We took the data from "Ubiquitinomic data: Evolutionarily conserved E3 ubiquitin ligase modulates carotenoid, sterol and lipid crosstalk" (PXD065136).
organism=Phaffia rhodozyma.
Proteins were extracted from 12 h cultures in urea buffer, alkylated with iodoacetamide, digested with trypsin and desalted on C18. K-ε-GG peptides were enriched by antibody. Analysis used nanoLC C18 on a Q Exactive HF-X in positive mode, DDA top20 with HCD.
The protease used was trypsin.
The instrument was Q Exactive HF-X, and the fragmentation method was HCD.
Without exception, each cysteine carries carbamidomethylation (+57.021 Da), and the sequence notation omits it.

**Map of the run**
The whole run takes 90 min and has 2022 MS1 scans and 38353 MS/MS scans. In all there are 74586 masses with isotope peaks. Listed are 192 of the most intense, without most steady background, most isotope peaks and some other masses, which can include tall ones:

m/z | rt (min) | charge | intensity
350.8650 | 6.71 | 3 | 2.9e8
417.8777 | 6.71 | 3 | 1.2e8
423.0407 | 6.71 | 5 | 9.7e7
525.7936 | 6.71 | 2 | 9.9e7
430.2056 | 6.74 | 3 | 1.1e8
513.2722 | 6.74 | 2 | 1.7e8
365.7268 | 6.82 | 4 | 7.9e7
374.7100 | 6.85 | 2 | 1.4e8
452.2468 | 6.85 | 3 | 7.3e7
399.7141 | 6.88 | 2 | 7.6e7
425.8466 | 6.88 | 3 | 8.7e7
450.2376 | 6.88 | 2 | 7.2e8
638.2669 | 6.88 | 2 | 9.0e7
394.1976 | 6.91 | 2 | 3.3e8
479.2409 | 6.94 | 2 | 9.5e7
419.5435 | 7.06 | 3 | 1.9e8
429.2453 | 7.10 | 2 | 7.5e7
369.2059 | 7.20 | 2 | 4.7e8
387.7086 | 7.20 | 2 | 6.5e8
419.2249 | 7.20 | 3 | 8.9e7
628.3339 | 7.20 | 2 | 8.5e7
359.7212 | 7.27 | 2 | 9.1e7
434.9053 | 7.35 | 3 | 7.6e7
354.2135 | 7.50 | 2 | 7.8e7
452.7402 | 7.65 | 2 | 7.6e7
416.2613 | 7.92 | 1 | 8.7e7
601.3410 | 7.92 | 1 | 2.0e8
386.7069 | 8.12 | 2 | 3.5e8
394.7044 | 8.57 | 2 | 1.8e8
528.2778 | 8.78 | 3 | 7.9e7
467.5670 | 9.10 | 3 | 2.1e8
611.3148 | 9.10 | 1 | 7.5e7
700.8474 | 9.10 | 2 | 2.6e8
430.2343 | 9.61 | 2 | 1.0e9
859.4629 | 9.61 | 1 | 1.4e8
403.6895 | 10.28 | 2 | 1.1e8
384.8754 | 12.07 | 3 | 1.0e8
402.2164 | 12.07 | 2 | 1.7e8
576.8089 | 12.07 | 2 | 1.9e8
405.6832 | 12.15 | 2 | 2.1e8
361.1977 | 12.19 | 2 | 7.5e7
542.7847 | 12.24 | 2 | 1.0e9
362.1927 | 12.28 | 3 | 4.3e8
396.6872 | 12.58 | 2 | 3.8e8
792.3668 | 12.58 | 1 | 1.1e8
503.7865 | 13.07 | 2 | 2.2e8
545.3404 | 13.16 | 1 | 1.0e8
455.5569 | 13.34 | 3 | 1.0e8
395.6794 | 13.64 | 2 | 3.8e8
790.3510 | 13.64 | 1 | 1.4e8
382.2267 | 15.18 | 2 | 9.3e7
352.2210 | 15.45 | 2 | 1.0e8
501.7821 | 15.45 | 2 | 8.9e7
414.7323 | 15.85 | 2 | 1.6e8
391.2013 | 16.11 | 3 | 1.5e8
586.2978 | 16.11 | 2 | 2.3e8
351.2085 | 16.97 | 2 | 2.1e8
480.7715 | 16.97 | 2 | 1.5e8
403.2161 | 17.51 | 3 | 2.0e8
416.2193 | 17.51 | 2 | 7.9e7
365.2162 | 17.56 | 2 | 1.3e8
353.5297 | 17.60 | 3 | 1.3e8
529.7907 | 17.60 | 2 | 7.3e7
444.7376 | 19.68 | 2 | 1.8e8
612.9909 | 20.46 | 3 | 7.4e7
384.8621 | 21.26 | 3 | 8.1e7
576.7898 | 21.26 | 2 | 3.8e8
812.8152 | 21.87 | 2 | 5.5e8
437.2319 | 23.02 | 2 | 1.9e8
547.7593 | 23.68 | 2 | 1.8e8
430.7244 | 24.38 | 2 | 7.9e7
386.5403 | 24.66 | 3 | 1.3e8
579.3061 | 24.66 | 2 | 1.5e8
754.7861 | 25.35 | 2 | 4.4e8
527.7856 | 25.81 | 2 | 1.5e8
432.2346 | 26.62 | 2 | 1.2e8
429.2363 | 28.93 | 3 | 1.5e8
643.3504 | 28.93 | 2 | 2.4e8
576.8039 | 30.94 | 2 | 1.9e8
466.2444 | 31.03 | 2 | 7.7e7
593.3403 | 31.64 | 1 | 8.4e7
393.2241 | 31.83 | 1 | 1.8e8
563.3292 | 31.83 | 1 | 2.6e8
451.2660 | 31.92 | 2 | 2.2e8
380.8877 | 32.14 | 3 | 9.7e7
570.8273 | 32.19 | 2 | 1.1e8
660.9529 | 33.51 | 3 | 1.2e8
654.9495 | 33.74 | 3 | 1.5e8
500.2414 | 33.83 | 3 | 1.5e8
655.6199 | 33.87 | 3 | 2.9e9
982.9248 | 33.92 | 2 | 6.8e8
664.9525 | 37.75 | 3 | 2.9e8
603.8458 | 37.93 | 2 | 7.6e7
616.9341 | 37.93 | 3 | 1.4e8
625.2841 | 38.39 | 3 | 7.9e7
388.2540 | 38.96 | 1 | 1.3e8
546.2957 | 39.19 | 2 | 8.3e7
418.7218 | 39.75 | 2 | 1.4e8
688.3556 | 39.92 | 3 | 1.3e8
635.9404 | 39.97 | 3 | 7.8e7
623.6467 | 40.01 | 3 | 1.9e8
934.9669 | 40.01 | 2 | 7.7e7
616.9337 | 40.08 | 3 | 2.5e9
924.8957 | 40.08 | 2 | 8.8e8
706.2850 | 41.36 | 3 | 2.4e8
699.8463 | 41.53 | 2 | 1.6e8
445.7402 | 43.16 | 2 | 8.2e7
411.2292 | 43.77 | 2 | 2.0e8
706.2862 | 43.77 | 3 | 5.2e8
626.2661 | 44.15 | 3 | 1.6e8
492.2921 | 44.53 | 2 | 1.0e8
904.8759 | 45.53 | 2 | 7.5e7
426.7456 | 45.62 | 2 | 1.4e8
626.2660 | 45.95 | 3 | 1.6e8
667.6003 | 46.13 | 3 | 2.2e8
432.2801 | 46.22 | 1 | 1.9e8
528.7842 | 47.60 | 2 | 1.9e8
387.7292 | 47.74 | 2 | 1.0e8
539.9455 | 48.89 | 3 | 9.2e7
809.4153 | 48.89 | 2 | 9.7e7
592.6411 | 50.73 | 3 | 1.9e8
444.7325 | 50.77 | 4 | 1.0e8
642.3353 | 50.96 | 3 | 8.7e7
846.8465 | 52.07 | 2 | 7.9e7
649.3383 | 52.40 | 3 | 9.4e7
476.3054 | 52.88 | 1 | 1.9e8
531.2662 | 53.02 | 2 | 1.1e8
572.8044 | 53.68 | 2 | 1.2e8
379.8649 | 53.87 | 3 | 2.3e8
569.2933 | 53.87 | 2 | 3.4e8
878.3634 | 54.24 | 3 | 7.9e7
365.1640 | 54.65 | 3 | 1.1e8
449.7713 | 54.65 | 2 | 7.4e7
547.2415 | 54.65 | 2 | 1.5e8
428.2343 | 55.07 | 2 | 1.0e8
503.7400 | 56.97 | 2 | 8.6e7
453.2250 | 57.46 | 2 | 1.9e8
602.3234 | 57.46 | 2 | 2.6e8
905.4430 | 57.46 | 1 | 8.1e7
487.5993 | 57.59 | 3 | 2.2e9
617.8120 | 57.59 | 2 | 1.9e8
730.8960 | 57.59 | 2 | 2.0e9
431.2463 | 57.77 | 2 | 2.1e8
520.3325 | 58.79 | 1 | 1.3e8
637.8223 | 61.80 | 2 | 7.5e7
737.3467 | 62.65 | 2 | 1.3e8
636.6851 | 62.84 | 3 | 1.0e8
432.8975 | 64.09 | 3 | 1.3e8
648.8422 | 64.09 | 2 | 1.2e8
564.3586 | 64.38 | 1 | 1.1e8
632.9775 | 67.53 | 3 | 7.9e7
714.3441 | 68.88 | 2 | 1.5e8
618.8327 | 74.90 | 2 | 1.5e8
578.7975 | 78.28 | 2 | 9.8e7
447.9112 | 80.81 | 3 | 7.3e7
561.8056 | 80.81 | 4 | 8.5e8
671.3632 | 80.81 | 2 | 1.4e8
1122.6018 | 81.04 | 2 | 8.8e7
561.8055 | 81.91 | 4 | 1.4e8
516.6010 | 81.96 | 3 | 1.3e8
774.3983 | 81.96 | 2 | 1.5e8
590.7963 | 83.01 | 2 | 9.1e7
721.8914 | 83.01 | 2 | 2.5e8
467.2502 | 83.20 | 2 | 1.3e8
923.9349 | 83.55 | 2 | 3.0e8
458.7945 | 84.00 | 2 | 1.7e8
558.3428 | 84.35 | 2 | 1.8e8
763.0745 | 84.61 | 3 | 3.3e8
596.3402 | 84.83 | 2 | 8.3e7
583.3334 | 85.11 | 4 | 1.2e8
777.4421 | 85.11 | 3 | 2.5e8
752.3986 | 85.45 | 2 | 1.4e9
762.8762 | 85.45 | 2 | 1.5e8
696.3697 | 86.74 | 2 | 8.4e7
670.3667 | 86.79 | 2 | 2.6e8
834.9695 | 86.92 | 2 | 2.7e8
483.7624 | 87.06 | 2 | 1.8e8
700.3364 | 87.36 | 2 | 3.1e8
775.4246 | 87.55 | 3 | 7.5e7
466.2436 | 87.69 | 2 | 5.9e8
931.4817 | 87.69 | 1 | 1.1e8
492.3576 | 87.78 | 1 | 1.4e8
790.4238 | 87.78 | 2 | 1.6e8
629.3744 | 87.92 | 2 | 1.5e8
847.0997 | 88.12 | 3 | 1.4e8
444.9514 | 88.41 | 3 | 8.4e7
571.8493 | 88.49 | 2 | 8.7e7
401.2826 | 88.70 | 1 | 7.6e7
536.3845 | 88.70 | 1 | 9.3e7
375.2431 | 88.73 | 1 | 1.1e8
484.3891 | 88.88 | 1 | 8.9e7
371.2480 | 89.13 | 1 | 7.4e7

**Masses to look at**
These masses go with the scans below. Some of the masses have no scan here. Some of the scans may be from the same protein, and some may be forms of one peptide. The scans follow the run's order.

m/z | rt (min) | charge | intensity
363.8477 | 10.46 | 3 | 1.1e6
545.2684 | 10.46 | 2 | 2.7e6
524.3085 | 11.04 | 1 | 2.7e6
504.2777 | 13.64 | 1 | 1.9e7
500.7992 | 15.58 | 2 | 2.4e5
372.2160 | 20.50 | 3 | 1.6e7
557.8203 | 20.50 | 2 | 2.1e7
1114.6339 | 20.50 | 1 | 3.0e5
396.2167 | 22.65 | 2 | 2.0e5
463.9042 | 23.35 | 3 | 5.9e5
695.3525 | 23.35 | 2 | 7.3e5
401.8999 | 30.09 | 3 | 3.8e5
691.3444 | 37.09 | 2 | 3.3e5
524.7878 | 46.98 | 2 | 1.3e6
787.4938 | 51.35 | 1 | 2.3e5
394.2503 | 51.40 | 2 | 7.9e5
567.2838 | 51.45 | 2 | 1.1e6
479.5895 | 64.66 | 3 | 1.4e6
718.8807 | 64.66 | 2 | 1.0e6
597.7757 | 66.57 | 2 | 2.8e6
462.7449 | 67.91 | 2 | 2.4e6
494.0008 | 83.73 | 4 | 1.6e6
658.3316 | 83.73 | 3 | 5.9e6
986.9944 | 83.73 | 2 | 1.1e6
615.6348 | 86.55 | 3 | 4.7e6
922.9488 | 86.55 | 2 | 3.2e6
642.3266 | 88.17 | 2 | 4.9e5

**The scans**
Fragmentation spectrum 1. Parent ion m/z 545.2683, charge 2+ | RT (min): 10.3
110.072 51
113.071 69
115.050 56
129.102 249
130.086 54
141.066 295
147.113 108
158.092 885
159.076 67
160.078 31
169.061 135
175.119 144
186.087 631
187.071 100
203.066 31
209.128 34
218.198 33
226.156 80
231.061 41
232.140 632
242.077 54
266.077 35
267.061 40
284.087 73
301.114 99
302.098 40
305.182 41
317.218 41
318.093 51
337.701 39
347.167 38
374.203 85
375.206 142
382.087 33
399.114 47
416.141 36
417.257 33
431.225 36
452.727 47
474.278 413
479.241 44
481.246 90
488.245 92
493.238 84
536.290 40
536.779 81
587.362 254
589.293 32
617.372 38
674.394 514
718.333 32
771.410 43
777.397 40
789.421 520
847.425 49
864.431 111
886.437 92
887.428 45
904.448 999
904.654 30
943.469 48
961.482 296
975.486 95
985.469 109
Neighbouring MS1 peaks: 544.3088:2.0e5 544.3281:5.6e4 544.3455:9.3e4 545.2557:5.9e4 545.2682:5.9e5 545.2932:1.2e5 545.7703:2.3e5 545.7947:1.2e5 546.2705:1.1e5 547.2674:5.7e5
What each peak is: y1 +R 175.119, y2 +G 232.140, y3 +K[+114.0429] 474.278, y4 +L 587.362, y5 +S 674.394, y5++ 337.701, y6 +D 789.421, y7 +D 904.448, y7++ 452.727, y8 +A 975.486, y8++ 488.245, b2 +NA 186.087, b3 +D 301.114, b4 +D 416.141, y6-H2O 771.410, y7-H2O 886.437, y7-NH3 887.428, y8-H2O++ 479.241, b2-NH3 169.061, b3-NH3 284.087, b4-NH3 399.114, a2 158.092, int(AD-CO) 159.076, int(AD) 187.071, int(DS) 203.066, int(DD) 231.061, int(ADD) 302.098, int(DDS) 318.093
Match: NADDSLK[+114.0429]GR
Estimated confidence: near certain, 99%
Source protein: Small ribosomal subunit protein eS1 (RPS1, A0A0F7SNW6, Phaffia rhodozyma)
Apparently also in the isolation window: KPSELTEGTK (2+, m/z 545.29): y1 147.113, b2 226.156, y3 305.182, y7 777.397, y8 864.431, b9 943.469, y9 961.482

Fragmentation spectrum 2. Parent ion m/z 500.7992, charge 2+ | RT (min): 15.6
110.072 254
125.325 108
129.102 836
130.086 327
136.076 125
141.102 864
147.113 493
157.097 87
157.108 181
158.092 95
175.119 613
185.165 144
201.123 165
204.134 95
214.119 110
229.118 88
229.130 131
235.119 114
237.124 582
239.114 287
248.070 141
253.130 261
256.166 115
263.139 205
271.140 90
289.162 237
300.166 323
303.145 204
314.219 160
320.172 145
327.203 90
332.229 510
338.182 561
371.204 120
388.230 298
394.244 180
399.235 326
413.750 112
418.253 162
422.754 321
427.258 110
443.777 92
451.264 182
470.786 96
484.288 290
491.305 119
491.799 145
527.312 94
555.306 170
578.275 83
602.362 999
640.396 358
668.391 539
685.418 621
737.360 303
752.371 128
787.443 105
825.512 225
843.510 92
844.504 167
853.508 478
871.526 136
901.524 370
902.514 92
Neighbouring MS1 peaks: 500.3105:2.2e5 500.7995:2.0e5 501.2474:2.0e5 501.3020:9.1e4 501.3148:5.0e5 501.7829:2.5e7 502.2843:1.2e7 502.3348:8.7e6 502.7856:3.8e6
What each peak is: y1 +R 175.119, y2 +N 289.162, y3 +V 388.230, y5 +TL 602.362, y7++ +GK 394.244, y8++ +V 443.777, b2 +NV 214.119, b3 +G 271.140, b4 +K 399.235, y1-H2O 157.108, y1-NH3 158.092, y3-NH3 371.204, y4-NH3 484.288, b3-H2O 253.130, int(LVN) 327.203
Match: NVGKTLVNR
Estimated confidence: near certain, 99%
Source protein: Small ribosomal subunit protein eS1 (RPS1, A0A0F7SNW6, Phaffia rhodozyma)

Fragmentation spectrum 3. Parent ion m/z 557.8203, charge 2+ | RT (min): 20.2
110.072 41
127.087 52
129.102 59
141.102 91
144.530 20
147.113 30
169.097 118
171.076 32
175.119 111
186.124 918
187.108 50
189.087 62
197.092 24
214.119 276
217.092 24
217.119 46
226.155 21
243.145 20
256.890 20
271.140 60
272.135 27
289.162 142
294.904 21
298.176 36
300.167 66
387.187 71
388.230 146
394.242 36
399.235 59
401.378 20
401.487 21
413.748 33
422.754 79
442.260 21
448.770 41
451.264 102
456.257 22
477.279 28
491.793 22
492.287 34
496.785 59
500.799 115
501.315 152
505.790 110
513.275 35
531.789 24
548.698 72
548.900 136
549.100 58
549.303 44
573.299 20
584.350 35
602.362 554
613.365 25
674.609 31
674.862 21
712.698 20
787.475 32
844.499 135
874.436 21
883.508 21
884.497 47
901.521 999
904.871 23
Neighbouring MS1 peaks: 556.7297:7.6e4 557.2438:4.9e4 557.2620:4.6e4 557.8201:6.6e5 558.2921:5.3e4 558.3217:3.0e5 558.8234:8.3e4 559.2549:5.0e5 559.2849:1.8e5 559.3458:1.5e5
Against scan 2, this peptide measures about 114.04 Da heavier. The peaks in common include scan 2's b2, b3, y1, y2, y3 and y5. Moved by the same mass, divided by the ion's charge: scan 2's b4 to 513.275, y7++ to 451.264, y8++ to 500.799.
What each peak is: y1 +R 175.119, y2 +N 289.162, y3 +V 388.230, y4 +L 501.315, y5 +T 602.362, y6 +K[+114.0429] 844.499, y6++ 422.754, y7 +G 901.521, y7++ 451.264, y8++ +V 500.799, b2 +NV 214.119, b3 +G 271.140, b4 +K[+114.0429] 513.275, y2-NH3 272.135, y5-H2O 584.350, y7-H2O 883.508, y7-NH3 884.497, y7-H2O++ 442.260, y8-H2O++ 491.793, y8-NH3++ 492.287, b2-NH3 197.092, a2 186.124, a3 243.145, parent-NH3++ 549.303, int(GK[+114.0429]) 300.167, int(VGK[+114.0429]) 399.235
Match: NVGK[+114.0429]TLVNR
Estimated confidence: near certain, 99%
Source protein: Small ribosomal subunit protein eS1 (RPS1, A0A0F7SNW6, Phaffia rhodozyma)

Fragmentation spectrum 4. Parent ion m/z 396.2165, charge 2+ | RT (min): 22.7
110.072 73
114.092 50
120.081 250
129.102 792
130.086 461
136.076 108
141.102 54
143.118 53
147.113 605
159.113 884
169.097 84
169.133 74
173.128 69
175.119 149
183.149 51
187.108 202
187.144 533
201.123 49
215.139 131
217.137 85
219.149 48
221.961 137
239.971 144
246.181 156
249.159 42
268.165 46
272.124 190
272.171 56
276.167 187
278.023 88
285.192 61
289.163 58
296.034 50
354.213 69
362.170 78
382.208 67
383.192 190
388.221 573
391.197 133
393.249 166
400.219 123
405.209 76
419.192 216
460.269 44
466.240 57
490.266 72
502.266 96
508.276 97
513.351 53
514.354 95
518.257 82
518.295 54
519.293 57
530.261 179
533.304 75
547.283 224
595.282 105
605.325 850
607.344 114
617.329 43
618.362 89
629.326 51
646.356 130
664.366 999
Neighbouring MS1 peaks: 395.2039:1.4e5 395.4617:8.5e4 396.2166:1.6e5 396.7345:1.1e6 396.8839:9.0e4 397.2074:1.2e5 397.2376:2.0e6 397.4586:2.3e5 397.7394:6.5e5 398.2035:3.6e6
What each peak is: y1 +R 175.119, y2 +T 276.167, y3 +E 405.209, y4 +L 518.295, y5 +S 605.325, b2 +SV 187.108, b2-H2O 169.097, a2 159.113
Match: SVSLETR
Estimated confidence: near certain, 98%
Source protein: Uncharacterized protein (A0A0F7SL28, Phaffia rhodozyma)

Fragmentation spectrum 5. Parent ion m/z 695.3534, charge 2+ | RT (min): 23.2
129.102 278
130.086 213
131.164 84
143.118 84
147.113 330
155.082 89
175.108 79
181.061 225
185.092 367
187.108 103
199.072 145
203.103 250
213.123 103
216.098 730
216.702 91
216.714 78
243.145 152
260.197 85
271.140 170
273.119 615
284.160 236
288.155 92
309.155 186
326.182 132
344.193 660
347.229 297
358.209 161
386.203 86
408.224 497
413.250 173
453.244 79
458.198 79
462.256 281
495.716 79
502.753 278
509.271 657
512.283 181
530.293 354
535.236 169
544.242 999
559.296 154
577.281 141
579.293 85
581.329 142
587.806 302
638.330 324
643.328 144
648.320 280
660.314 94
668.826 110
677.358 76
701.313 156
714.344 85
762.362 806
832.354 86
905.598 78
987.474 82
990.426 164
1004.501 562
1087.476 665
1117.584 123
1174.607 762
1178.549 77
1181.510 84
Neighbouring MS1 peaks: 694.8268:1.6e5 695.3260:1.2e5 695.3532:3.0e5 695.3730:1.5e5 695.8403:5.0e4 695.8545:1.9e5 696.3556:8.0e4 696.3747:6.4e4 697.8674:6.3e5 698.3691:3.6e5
What each peak is: y1 +K 147.113, y2 +L 260.197, y3 +S 347.229, y4 +D 462.256, y5 +D 577.281, y6 +A 648.320, y7 +N 762.362, y8 +K[+114.0429] 1004.501, y8++ 502.753, y9 +L 1117.584, y9++ 559.296, y10 +G 1174.607, y10++ 587.806, b2 +SQ 216.098, b3 +G 273.119, b4 +L 386.203, y1-H2O 129.102, y1-NH3 130.086, y8-NH3 987.474, y10-NH3++ 579.293, y11-NH3++ 643.328, b2-NH3 199.072, a4 358.209, int(GLK[+114.0429]) 413.250
Match: SQGLK[+114.0429]NADDSLK
Estimated confidence: near certain, 99%
Source protein: Small ribosomal subunit protein eS1 (RPS1, A0A0F7SNW6, Phaffia rhodozyma)

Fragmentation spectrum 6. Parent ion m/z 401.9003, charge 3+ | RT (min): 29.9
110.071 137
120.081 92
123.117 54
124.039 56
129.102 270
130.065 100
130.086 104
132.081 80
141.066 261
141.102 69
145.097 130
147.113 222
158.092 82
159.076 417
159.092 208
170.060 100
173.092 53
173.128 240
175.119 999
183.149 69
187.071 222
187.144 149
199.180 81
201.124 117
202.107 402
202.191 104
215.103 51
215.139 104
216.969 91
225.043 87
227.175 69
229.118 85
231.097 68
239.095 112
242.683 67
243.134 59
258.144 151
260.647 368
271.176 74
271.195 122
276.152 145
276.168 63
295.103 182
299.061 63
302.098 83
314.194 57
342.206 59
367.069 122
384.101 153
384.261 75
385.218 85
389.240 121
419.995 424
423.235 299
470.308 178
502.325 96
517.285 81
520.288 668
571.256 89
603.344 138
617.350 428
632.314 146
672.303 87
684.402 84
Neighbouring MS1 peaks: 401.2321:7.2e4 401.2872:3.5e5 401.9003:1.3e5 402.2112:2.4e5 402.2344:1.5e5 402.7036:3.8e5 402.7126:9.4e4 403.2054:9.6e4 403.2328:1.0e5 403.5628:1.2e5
What each peak is: y1 +R 175.119, y2 +T 276.168, y3 +F 423.235, y4 +P 520.288, y4++ 260.647, b3 +KK[+114.0429]V 470.308, b5 +VD 684.402, y1-NH3 158.092, immonium F 120.081
Match: KK[+114.0429]VVDPFTR
Estimated confidence: likely, 80%
Next best: K[+114.0429]KVVDPFTR - long shot, 20%
Positional isomers that this scan does not fully resolve.
Source protein: Small ribosomal subunit protein eS1 (RPS1, A0A0F7SNW6, Phaffia rhodozyma)

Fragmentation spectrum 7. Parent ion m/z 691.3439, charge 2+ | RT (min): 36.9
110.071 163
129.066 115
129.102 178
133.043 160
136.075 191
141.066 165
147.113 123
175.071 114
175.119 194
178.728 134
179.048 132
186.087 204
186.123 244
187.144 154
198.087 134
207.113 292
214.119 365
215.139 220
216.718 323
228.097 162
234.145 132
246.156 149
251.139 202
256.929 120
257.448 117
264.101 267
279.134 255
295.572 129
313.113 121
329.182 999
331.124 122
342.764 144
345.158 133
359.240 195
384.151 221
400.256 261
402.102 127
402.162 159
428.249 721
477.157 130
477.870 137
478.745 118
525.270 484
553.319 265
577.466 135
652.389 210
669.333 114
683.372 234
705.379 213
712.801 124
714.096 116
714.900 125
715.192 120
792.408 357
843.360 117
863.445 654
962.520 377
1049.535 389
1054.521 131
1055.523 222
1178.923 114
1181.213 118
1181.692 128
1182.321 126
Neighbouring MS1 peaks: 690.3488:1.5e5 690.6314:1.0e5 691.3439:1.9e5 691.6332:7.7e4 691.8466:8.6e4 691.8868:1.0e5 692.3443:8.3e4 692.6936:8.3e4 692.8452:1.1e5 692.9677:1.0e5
What each peak is: y1 +K 147.113, y2 +S 234.145, y7 705.379, y8 +S 792.408, y9 +A 863.445, y10 +V 962.520, b2 +SS 175.071, y1-H2O 129.102, b4-H2O 331.124, b5-H2O 402.162
Match: SSSSAVASAETGLSK
Estimated confidence: near certain, 99%
Source protein: Uncharacterized protein (A0A0F7SL28, Phaffia rhodozyma)

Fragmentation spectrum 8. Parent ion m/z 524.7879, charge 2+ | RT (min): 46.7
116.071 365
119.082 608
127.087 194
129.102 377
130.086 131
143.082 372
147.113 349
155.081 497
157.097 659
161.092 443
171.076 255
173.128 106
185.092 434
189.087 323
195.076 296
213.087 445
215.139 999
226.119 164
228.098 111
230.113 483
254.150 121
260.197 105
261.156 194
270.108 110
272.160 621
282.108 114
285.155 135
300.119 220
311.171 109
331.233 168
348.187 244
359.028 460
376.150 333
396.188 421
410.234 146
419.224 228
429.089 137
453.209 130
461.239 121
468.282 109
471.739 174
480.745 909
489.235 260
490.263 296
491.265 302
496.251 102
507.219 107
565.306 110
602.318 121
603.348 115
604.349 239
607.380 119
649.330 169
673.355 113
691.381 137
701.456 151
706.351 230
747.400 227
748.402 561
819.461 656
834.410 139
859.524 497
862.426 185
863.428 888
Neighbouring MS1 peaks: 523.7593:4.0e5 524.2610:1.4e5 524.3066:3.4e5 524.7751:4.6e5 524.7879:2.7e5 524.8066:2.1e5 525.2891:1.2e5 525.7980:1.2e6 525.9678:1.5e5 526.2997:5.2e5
What each peak is: y1 +K 147.113, y3 +LA 331.233, y5 +YI 607.380, y7 +PD 819.461, y7++ 410.234, b2 +TQ 230.113, y1-H2O 129.102, y1-NH3 130.086, b2-NH3 213.087
Match: TQPDYILAK
Estimated confidence: very likely, 90%
Source protein: Uncharacterized protein (A0A0F7SL28, Phaffia rhodozyma)

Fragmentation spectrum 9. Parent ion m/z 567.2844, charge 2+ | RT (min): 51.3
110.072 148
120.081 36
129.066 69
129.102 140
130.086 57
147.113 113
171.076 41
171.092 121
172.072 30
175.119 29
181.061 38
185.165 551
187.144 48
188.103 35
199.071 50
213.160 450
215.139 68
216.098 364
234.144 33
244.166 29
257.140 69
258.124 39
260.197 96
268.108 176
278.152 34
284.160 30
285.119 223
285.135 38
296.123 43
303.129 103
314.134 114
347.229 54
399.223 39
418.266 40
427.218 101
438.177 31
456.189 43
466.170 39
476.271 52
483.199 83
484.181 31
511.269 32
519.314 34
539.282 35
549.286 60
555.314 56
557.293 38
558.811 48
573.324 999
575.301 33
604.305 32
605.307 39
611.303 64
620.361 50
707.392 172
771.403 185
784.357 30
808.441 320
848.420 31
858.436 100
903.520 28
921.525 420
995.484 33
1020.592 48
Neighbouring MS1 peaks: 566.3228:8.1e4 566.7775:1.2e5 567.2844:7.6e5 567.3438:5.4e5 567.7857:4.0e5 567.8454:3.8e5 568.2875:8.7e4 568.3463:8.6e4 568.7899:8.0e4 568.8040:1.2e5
What each peak is: y1 +K 147.113, y2 +M 278.152, y8 848.420, y9 +F 995.484, b2 +HF 285.135, b7 784.357, y1-H2O 129.102, y1-NH3 130.086, a2 257.140, immonium H 110.072, immonium F 120.081
Match: HFDAELAAMK selected as M+1
Estimated confidence: toss-up, 40%
Source protein: Uncharacterized protein (A0A0F7SL28, Phaffia rhodozyma), if the peptide is right

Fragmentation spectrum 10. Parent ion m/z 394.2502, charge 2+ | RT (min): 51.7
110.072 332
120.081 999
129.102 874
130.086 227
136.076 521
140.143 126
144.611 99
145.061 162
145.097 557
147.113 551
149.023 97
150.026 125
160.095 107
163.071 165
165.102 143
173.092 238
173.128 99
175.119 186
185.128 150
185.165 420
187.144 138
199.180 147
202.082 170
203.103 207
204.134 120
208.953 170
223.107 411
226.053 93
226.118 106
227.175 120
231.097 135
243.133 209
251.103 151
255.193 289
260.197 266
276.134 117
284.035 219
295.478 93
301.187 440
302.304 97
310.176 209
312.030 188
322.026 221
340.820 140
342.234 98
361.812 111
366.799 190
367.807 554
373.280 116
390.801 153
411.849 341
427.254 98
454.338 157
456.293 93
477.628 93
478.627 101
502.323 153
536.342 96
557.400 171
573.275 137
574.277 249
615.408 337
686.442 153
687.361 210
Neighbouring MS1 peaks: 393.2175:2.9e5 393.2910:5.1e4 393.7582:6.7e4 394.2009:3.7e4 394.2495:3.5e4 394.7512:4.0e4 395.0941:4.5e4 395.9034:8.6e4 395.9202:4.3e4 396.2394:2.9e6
What each peak is: y1 +K 147.113, y2 +L 260.197, y3 +I 373.280, y4 +E 502.323, y5 +I 615.408, y6 +A 686.442, b2 +TA 173.092, y1-H2O 129.102, y1-NH3 130.086, a2 145.097
Match: TAIEILK
Estimated confidence: near certain, 99%
Source protein: Uncharacterized protein (A0A0F7SL28, Phaffia rhodozyma)

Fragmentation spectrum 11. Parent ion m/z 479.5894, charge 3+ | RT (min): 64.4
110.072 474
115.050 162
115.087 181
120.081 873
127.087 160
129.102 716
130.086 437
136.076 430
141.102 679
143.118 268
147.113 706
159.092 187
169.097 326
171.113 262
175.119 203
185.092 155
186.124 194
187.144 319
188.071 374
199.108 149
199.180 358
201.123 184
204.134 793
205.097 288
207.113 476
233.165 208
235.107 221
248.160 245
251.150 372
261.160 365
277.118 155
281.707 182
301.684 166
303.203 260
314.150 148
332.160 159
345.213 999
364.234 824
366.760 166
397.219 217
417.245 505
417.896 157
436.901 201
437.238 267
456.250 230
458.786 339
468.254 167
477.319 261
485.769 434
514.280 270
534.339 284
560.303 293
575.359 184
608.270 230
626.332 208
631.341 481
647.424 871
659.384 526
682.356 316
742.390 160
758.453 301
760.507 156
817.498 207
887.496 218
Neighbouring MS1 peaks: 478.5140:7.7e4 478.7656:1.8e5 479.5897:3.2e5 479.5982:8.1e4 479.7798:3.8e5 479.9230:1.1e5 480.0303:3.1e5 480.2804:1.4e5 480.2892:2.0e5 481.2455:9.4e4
What each peak is: y1 +K 147.113, y2 +G 204.134, y3 +V 303.203, y4 +N 417.245, y5 +K[+114.0429] 659.384, y6 +V 758.453, y7 +E 887.496, b2 +AP 169.097, y1-H2O 129.102, y1-NH3 130.086, y2-H2O 186.124, a2 141.102, int(PSF-H2O) 314.150, int(PSF) 332.160, int(PSFFE) 608.270, immonium F 120.081
Match: APSFFEVK[+114.0429]NVGK
Estimated confidence: near certain, 99%
Source protein: Small ribosomal subunit protein eS1 (RPS1, A0A0F7SNW6, Phaffia rhodozyma)

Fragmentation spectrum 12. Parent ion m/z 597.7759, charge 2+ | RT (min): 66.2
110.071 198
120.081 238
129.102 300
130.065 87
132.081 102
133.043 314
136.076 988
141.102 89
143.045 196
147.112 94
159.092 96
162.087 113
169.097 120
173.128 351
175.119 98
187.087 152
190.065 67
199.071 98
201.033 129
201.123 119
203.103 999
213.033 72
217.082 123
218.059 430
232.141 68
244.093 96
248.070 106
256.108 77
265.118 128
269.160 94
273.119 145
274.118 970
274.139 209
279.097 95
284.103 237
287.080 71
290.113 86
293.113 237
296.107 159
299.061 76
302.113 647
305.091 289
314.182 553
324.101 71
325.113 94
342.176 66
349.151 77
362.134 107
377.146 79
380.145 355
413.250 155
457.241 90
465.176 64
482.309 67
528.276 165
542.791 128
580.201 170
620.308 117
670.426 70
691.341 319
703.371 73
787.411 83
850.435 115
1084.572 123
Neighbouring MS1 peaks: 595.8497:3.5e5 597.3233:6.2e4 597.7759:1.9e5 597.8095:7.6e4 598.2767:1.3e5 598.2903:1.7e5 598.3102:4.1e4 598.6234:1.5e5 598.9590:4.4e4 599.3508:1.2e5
What each peak is: y2 +PS 203.103, y3 +A 274.139, b2 +DW 302.113, b3 +Y 465.176, b4 +D 580.201, b2-H2O 284.103, a2 274.118, int(VK[+114.0429]A) 413.250, int(DVK[+114.0429]) 457.241, int(DVK[+114.0429]A) 528.276, immonium Y 136.076, immonium W 159.092
Match: DWYDVK[+114.0429]APS
Estimated confidence: near certain, 99%
Source protein: Small ribosomal subunit protein eS1 (RPS1, A0A0F7SNW6, Phaffia rhodozyma)

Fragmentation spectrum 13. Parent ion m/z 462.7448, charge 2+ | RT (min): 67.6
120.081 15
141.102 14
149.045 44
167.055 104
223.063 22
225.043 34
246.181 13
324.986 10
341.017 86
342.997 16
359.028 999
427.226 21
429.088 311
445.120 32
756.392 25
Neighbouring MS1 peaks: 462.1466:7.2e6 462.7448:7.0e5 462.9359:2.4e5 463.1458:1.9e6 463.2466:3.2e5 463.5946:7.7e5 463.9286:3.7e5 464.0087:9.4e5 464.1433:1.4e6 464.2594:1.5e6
What each peak is: y2 +VK 246.181, y6 756.392, y7++ +P 427.226, a2 141.102, immonium F 120.081
Match: APSFFEVK
Estimated confidence: very likely, 90%
Source protein: Small ribosomal subunit protein eS1 (RPS1, A0A0F7SNW6, Phaffia rhodozyma)

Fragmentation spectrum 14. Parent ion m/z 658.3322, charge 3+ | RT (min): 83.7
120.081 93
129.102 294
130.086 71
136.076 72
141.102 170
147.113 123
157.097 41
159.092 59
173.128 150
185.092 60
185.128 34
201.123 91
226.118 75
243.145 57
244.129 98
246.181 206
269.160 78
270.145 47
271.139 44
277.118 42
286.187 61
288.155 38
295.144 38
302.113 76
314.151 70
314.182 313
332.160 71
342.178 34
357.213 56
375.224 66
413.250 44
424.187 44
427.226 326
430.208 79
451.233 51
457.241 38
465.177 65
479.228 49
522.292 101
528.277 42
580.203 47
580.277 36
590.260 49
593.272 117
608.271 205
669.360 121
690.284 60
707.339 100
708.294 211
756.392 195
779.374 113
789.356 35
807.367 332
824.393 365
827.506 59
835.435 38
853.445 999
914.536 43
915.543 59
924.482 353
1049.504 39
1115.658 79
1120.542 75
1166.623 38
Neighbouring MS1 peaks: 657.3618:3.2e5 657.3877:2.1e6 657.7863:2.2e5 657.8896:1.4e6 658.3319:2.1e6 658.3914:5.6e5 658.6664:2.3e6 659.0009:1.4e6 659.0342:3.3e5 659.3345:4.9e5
Compared with scan 13, the neutral mass is about 1048.50 Da heavier. Recurring here: that scan's y2, y6 and y7++.
What each peak is: y1 +K 147.113, y2 +V 246.181, y3 +E 375.224, y4 +F 522.292, y5 +F 669.360, y6 +S 756.392, y7 +P 853.445, y7++ 427.226, y8 +A 924.482, y9 +K[+114.0429] 1166.623, b2 +KD 244.129, b3 +W 430.208, b4 +Y 593.272, b5 +D 708.294, b6 +V 807.367, b7 +K[+114.0429] 1049.504, b8 +A 1120.542, y1-H2O 129.102, y1-NH3 130.086, y3-H2O 357.213, y7-H2O 835.435, b2-H2O 226.118, b5-H2O 690.284, b6-H2O 789.356, a6 779.374, int(PS-CO) 157.097, int(PS) 185.092, int(FE) 277.118, int(K[+114.0429]A-CO) 286.187, int(FF) 295.144, int(DW) 302.113, int(PSF-H2O) 314.151, int(K[+114.0429]A) 314.182, int(PSF) 332.160, int(VK[+114.0429]A) 413.250, int(FFE) 424.187, int(DVK[+114.0429]) 457.241, int(DWY) 465.177, int(PSFF) 479.228, int(DVK[+114.0429]A) 528.277, int(DWYD) 580.203, int(PSFFE) 608.271, int(PSFFEV) 707.339, immonium F 120.081, immonium Y 136.076, immonium W 159.092
Match: KDWYDVK[+114.0429]APSFFEVK
Estimated confidence: near certain, 99%
Source protein: Small ribosomal subunit protein eS1 (RPS1, A0A0F7SNW6, Phaffia rhodozyma)

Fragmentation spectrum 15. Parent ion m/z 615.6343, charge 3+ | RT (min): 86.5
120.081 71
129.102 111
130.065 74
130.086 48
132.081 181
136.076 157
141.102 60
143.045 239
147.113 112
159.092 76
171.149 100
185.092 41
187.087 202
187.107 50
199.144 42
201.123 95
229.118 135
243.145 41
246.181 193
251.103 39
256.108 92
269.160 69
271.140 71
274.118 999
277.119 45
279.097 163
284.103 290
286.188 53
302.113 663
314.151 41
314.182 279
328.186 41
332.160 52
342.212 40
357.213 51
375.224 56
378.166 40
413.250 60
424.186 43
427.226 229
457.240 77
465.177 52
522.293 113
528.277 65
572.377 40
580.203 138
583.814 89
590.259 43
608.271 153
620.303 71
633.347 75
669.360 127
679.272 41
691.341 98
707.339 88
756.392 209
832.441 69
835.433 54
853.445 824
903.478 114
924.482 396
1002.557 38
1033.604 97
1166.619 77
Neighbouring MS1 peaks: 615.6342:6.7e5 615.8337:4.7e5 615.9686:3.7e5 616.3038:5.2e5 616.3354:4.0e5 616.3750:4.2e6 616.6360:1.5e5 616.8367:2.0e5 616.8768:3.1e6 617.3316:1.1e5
Compared with scan 14, this peptide measures about 128.09 Da lighter. Shared peaks include scan 14's y3, y4, y5, y6, y7, y7++, y8 and y9. Moved by the same mass: that scan's b3 to 302.113 (b2 here), b4 to 465.177 (b3 here), b5 to 580.203 (b4 here), b6 to 679.272 (b5 here).
What each peak is: y1 +K 147.113, y2 +V 246.181, y3 +E 375.224, y4 +F 522.293, y5 +F 669.360, y6 +S 756.392, y7 +P 853.445, y7++ 427.226, y8 +A 924.482, y9 +K[+114.0429] 1166.619, y9++ 583.814, y10++ +V 633.347, b2 +DW 302.113, b3 +Y 465.177, b4 +D 580.203, b5 +V 679.272, y1-H2O 129.102, y1-NH3 130.086, y3-H2O 357.213, y7-H2O 835.433, b2-H2O 284.103, a2 274.118, int(PS) 185.092, int(EV-CO) 201.123, int(EV) 229.118, int(YD-CO) 251.103, int(FE) 277.119, int(YD) 279.097, int(K[+114.0429]A-CO) 286.188, int(PSF-H2O) 314.151, int(K[+114.0429]A) 314.182, int(PSF) 332.160, int(VK[+114.0429]) 342.212, int(YDV) 378.166, int(VK[+114.0429]A) 413.250, int(FFE) 424.186, int(DVK[+114.0429]) 457.240, int(DVK[+114.0429]A) 528.277, int(PSFFE) 608.271, int(YDVK[+114.0429]) 620.303, int(PSFFEV) 707.339, immonium F 120.081, immonium Y 136.076, immonium W 159.092
Match: DWYDVK[+114.0429]APSFFEVK
Estimated confidence: near certain, 99%
Source protein: Small ribosomal subunit protein eS1 (RPS1, A0A0F7SNW6, Phaffia rhodozyma)

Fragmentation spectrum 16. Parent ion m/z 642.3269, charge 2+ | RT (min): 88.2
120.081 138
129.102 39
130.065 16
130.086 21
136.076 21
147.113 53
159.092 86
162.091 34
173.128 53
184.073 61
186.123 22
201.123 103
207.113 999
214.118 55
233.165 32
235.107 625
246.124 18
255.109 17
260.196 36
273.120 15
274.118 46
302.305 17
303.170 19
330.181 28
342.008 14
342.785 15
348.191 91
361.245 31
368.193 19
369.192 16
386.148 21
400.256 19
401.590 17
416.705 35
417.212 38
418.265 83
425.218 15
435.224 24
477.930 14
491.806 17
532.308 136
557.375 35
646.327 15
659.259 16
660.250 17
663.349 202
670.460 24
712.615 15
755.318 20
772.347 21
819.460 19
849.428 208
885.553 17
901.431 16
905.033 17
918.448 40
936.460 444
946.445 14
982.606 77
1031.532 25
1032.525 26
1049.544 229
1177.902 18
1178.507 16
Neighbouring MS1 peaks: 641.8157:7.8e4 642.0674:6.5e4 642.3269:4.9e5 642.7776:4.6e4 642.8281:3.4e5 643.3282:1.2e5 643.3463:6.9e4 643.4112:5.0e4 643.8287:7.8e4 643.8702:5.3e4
What each peak is: y1 +K 147.113, y2 +I 260.196, y3 +T 361.245, y4 +G 418.265, y5 +N 532.308, y6 +M 663.349, y7 +W 849.428, y7++ 425.218, y8 +S 936.460, y9 +L 1049.544, b2 +SF 235.107, b3 +L 348.191, b4 +S 435.224, y1-H2O 129.102, y1-NH3 130.086, y4-H2O 400.256, y6-NH3 646.327, y7-NH3++ 416.705, y8-H2O 918.448, y9-H2O 1031.532, y9-NH3 1032.525, b3-H2O 330.181, b4-H2O 417.212, a2 207.113, int(LS-CO) 173.128, int(LS) 201.123, int(SW-CO) 246.124, int(NGT-H2O) 255.109, int(NGT) 273.120, int(SW) 274.118, immonium F 120.081, immonium W 159.092
Match: SFLSWMNGTIK
Estimated confidence: near certain, 99%
Source protein: Uncharacterized protein (A0A0F7SL28, Phaffia rhodozyma)

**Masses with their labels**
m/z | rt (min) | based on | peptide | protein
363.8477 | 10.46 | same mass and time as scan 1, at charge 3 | NADDSLK[+114.0429]GR | RPS1
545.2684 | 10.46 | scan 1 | NADDSLK[+114.0429]GR | RPS1
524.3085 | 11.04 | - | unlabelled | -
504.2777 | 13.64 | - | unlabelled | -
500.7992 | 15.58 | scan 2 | NVGKTLVNR | RPS1
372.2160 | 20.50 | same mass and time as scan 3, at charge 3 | NVGK[+114.0429]TLVNR | RPS1
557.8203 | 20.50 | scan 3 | NVGK[+114.0429]TLVNR | RPS1
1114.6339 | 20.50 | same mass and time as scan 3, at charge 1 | NVGK[+114.0429]TLVNR | RPS1
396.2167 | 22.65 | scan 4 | SVSLETR | Uncharacterized protein (A0A0F7SL28)
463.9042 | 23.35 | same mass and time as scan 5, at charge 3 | SQGLK[+114.0429]NADDSLK | RPS1
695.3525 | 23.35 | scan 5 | SQGLK[+114.0429]NADDSLK | RPS1
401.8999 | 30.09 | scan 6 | KK[+114.0429]VVDPFTR (site uncertain) | RPS1
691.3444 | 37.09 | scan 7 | SSSSAVASAETGLSK | Uncharacterized protein (A0A0F7SL28)
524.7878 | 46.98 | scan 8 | TQPDYILAK | Uncharacterized protein (A0A0F7SL28)
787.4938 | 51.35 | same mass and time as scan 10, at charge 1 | TAIEILK | Uncharacterized protein (A0A0F7SL28)
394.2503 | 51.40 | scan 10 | TAIEILK | Uncharacterized protein (A0A0F7SL28)
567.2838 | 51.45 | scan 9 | HFDAELAAMK selected as M+1 (only a guess) | Uncharacterized protein (A0A0F7SL28), if the peptide is right
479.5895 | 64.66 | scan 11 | APSFFEVK[+114.0429]NVGK | RPS1
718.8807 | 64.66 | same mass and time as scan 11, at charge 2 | APSFFEVK[+114.0429]NVGK | RPS1
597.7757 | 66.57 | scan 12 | DWYDVK[+114.0429]APS | RPS1
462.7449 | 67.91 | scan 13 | APSFFEVK | RPS1
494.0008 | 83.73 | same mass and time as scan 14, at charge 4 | KDWYDVK[+114.0429]APSFFEVK | RPS1
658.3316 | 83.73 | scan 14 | KDWYDVK[+114.0429]APSFFEVK | RPS1
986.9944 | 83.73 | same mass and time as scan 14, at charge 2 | KDWYDVK[+114.0429]APSFFEVK | RPS1
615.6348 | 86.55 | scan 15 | DWYDVK[+114.0429]APSFFEVK | RPS1
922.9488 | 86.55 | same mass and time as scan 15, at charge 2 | DWYDVK[+114.0429]APSFFEVK | RPS1
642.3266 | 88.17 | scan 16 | SFLSWMNGTIK | Uncharacterized protein (A0A0F7SL28)

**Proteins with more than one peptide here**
- Scans 1, 2, 3, 5, 6, 11, 12, 13, 14 and 15: 9 peptides of Small ribosomal subunit protein eS1 (RPS1, A0A0F7SNW6, Phaffia rhodozyma). These scans cover residues 18-64 of its 258 residues.
- Scans 4, 7, 8, 10 and 16: 5 peptides of Uncharacterized protein (A0A0F7SL28, Phaffia rhodozyma). These scans cover residues 291-301, 455-463, 498-504, 514-520 and 522-536 of its 586 residues. Scan 9 may belong here too.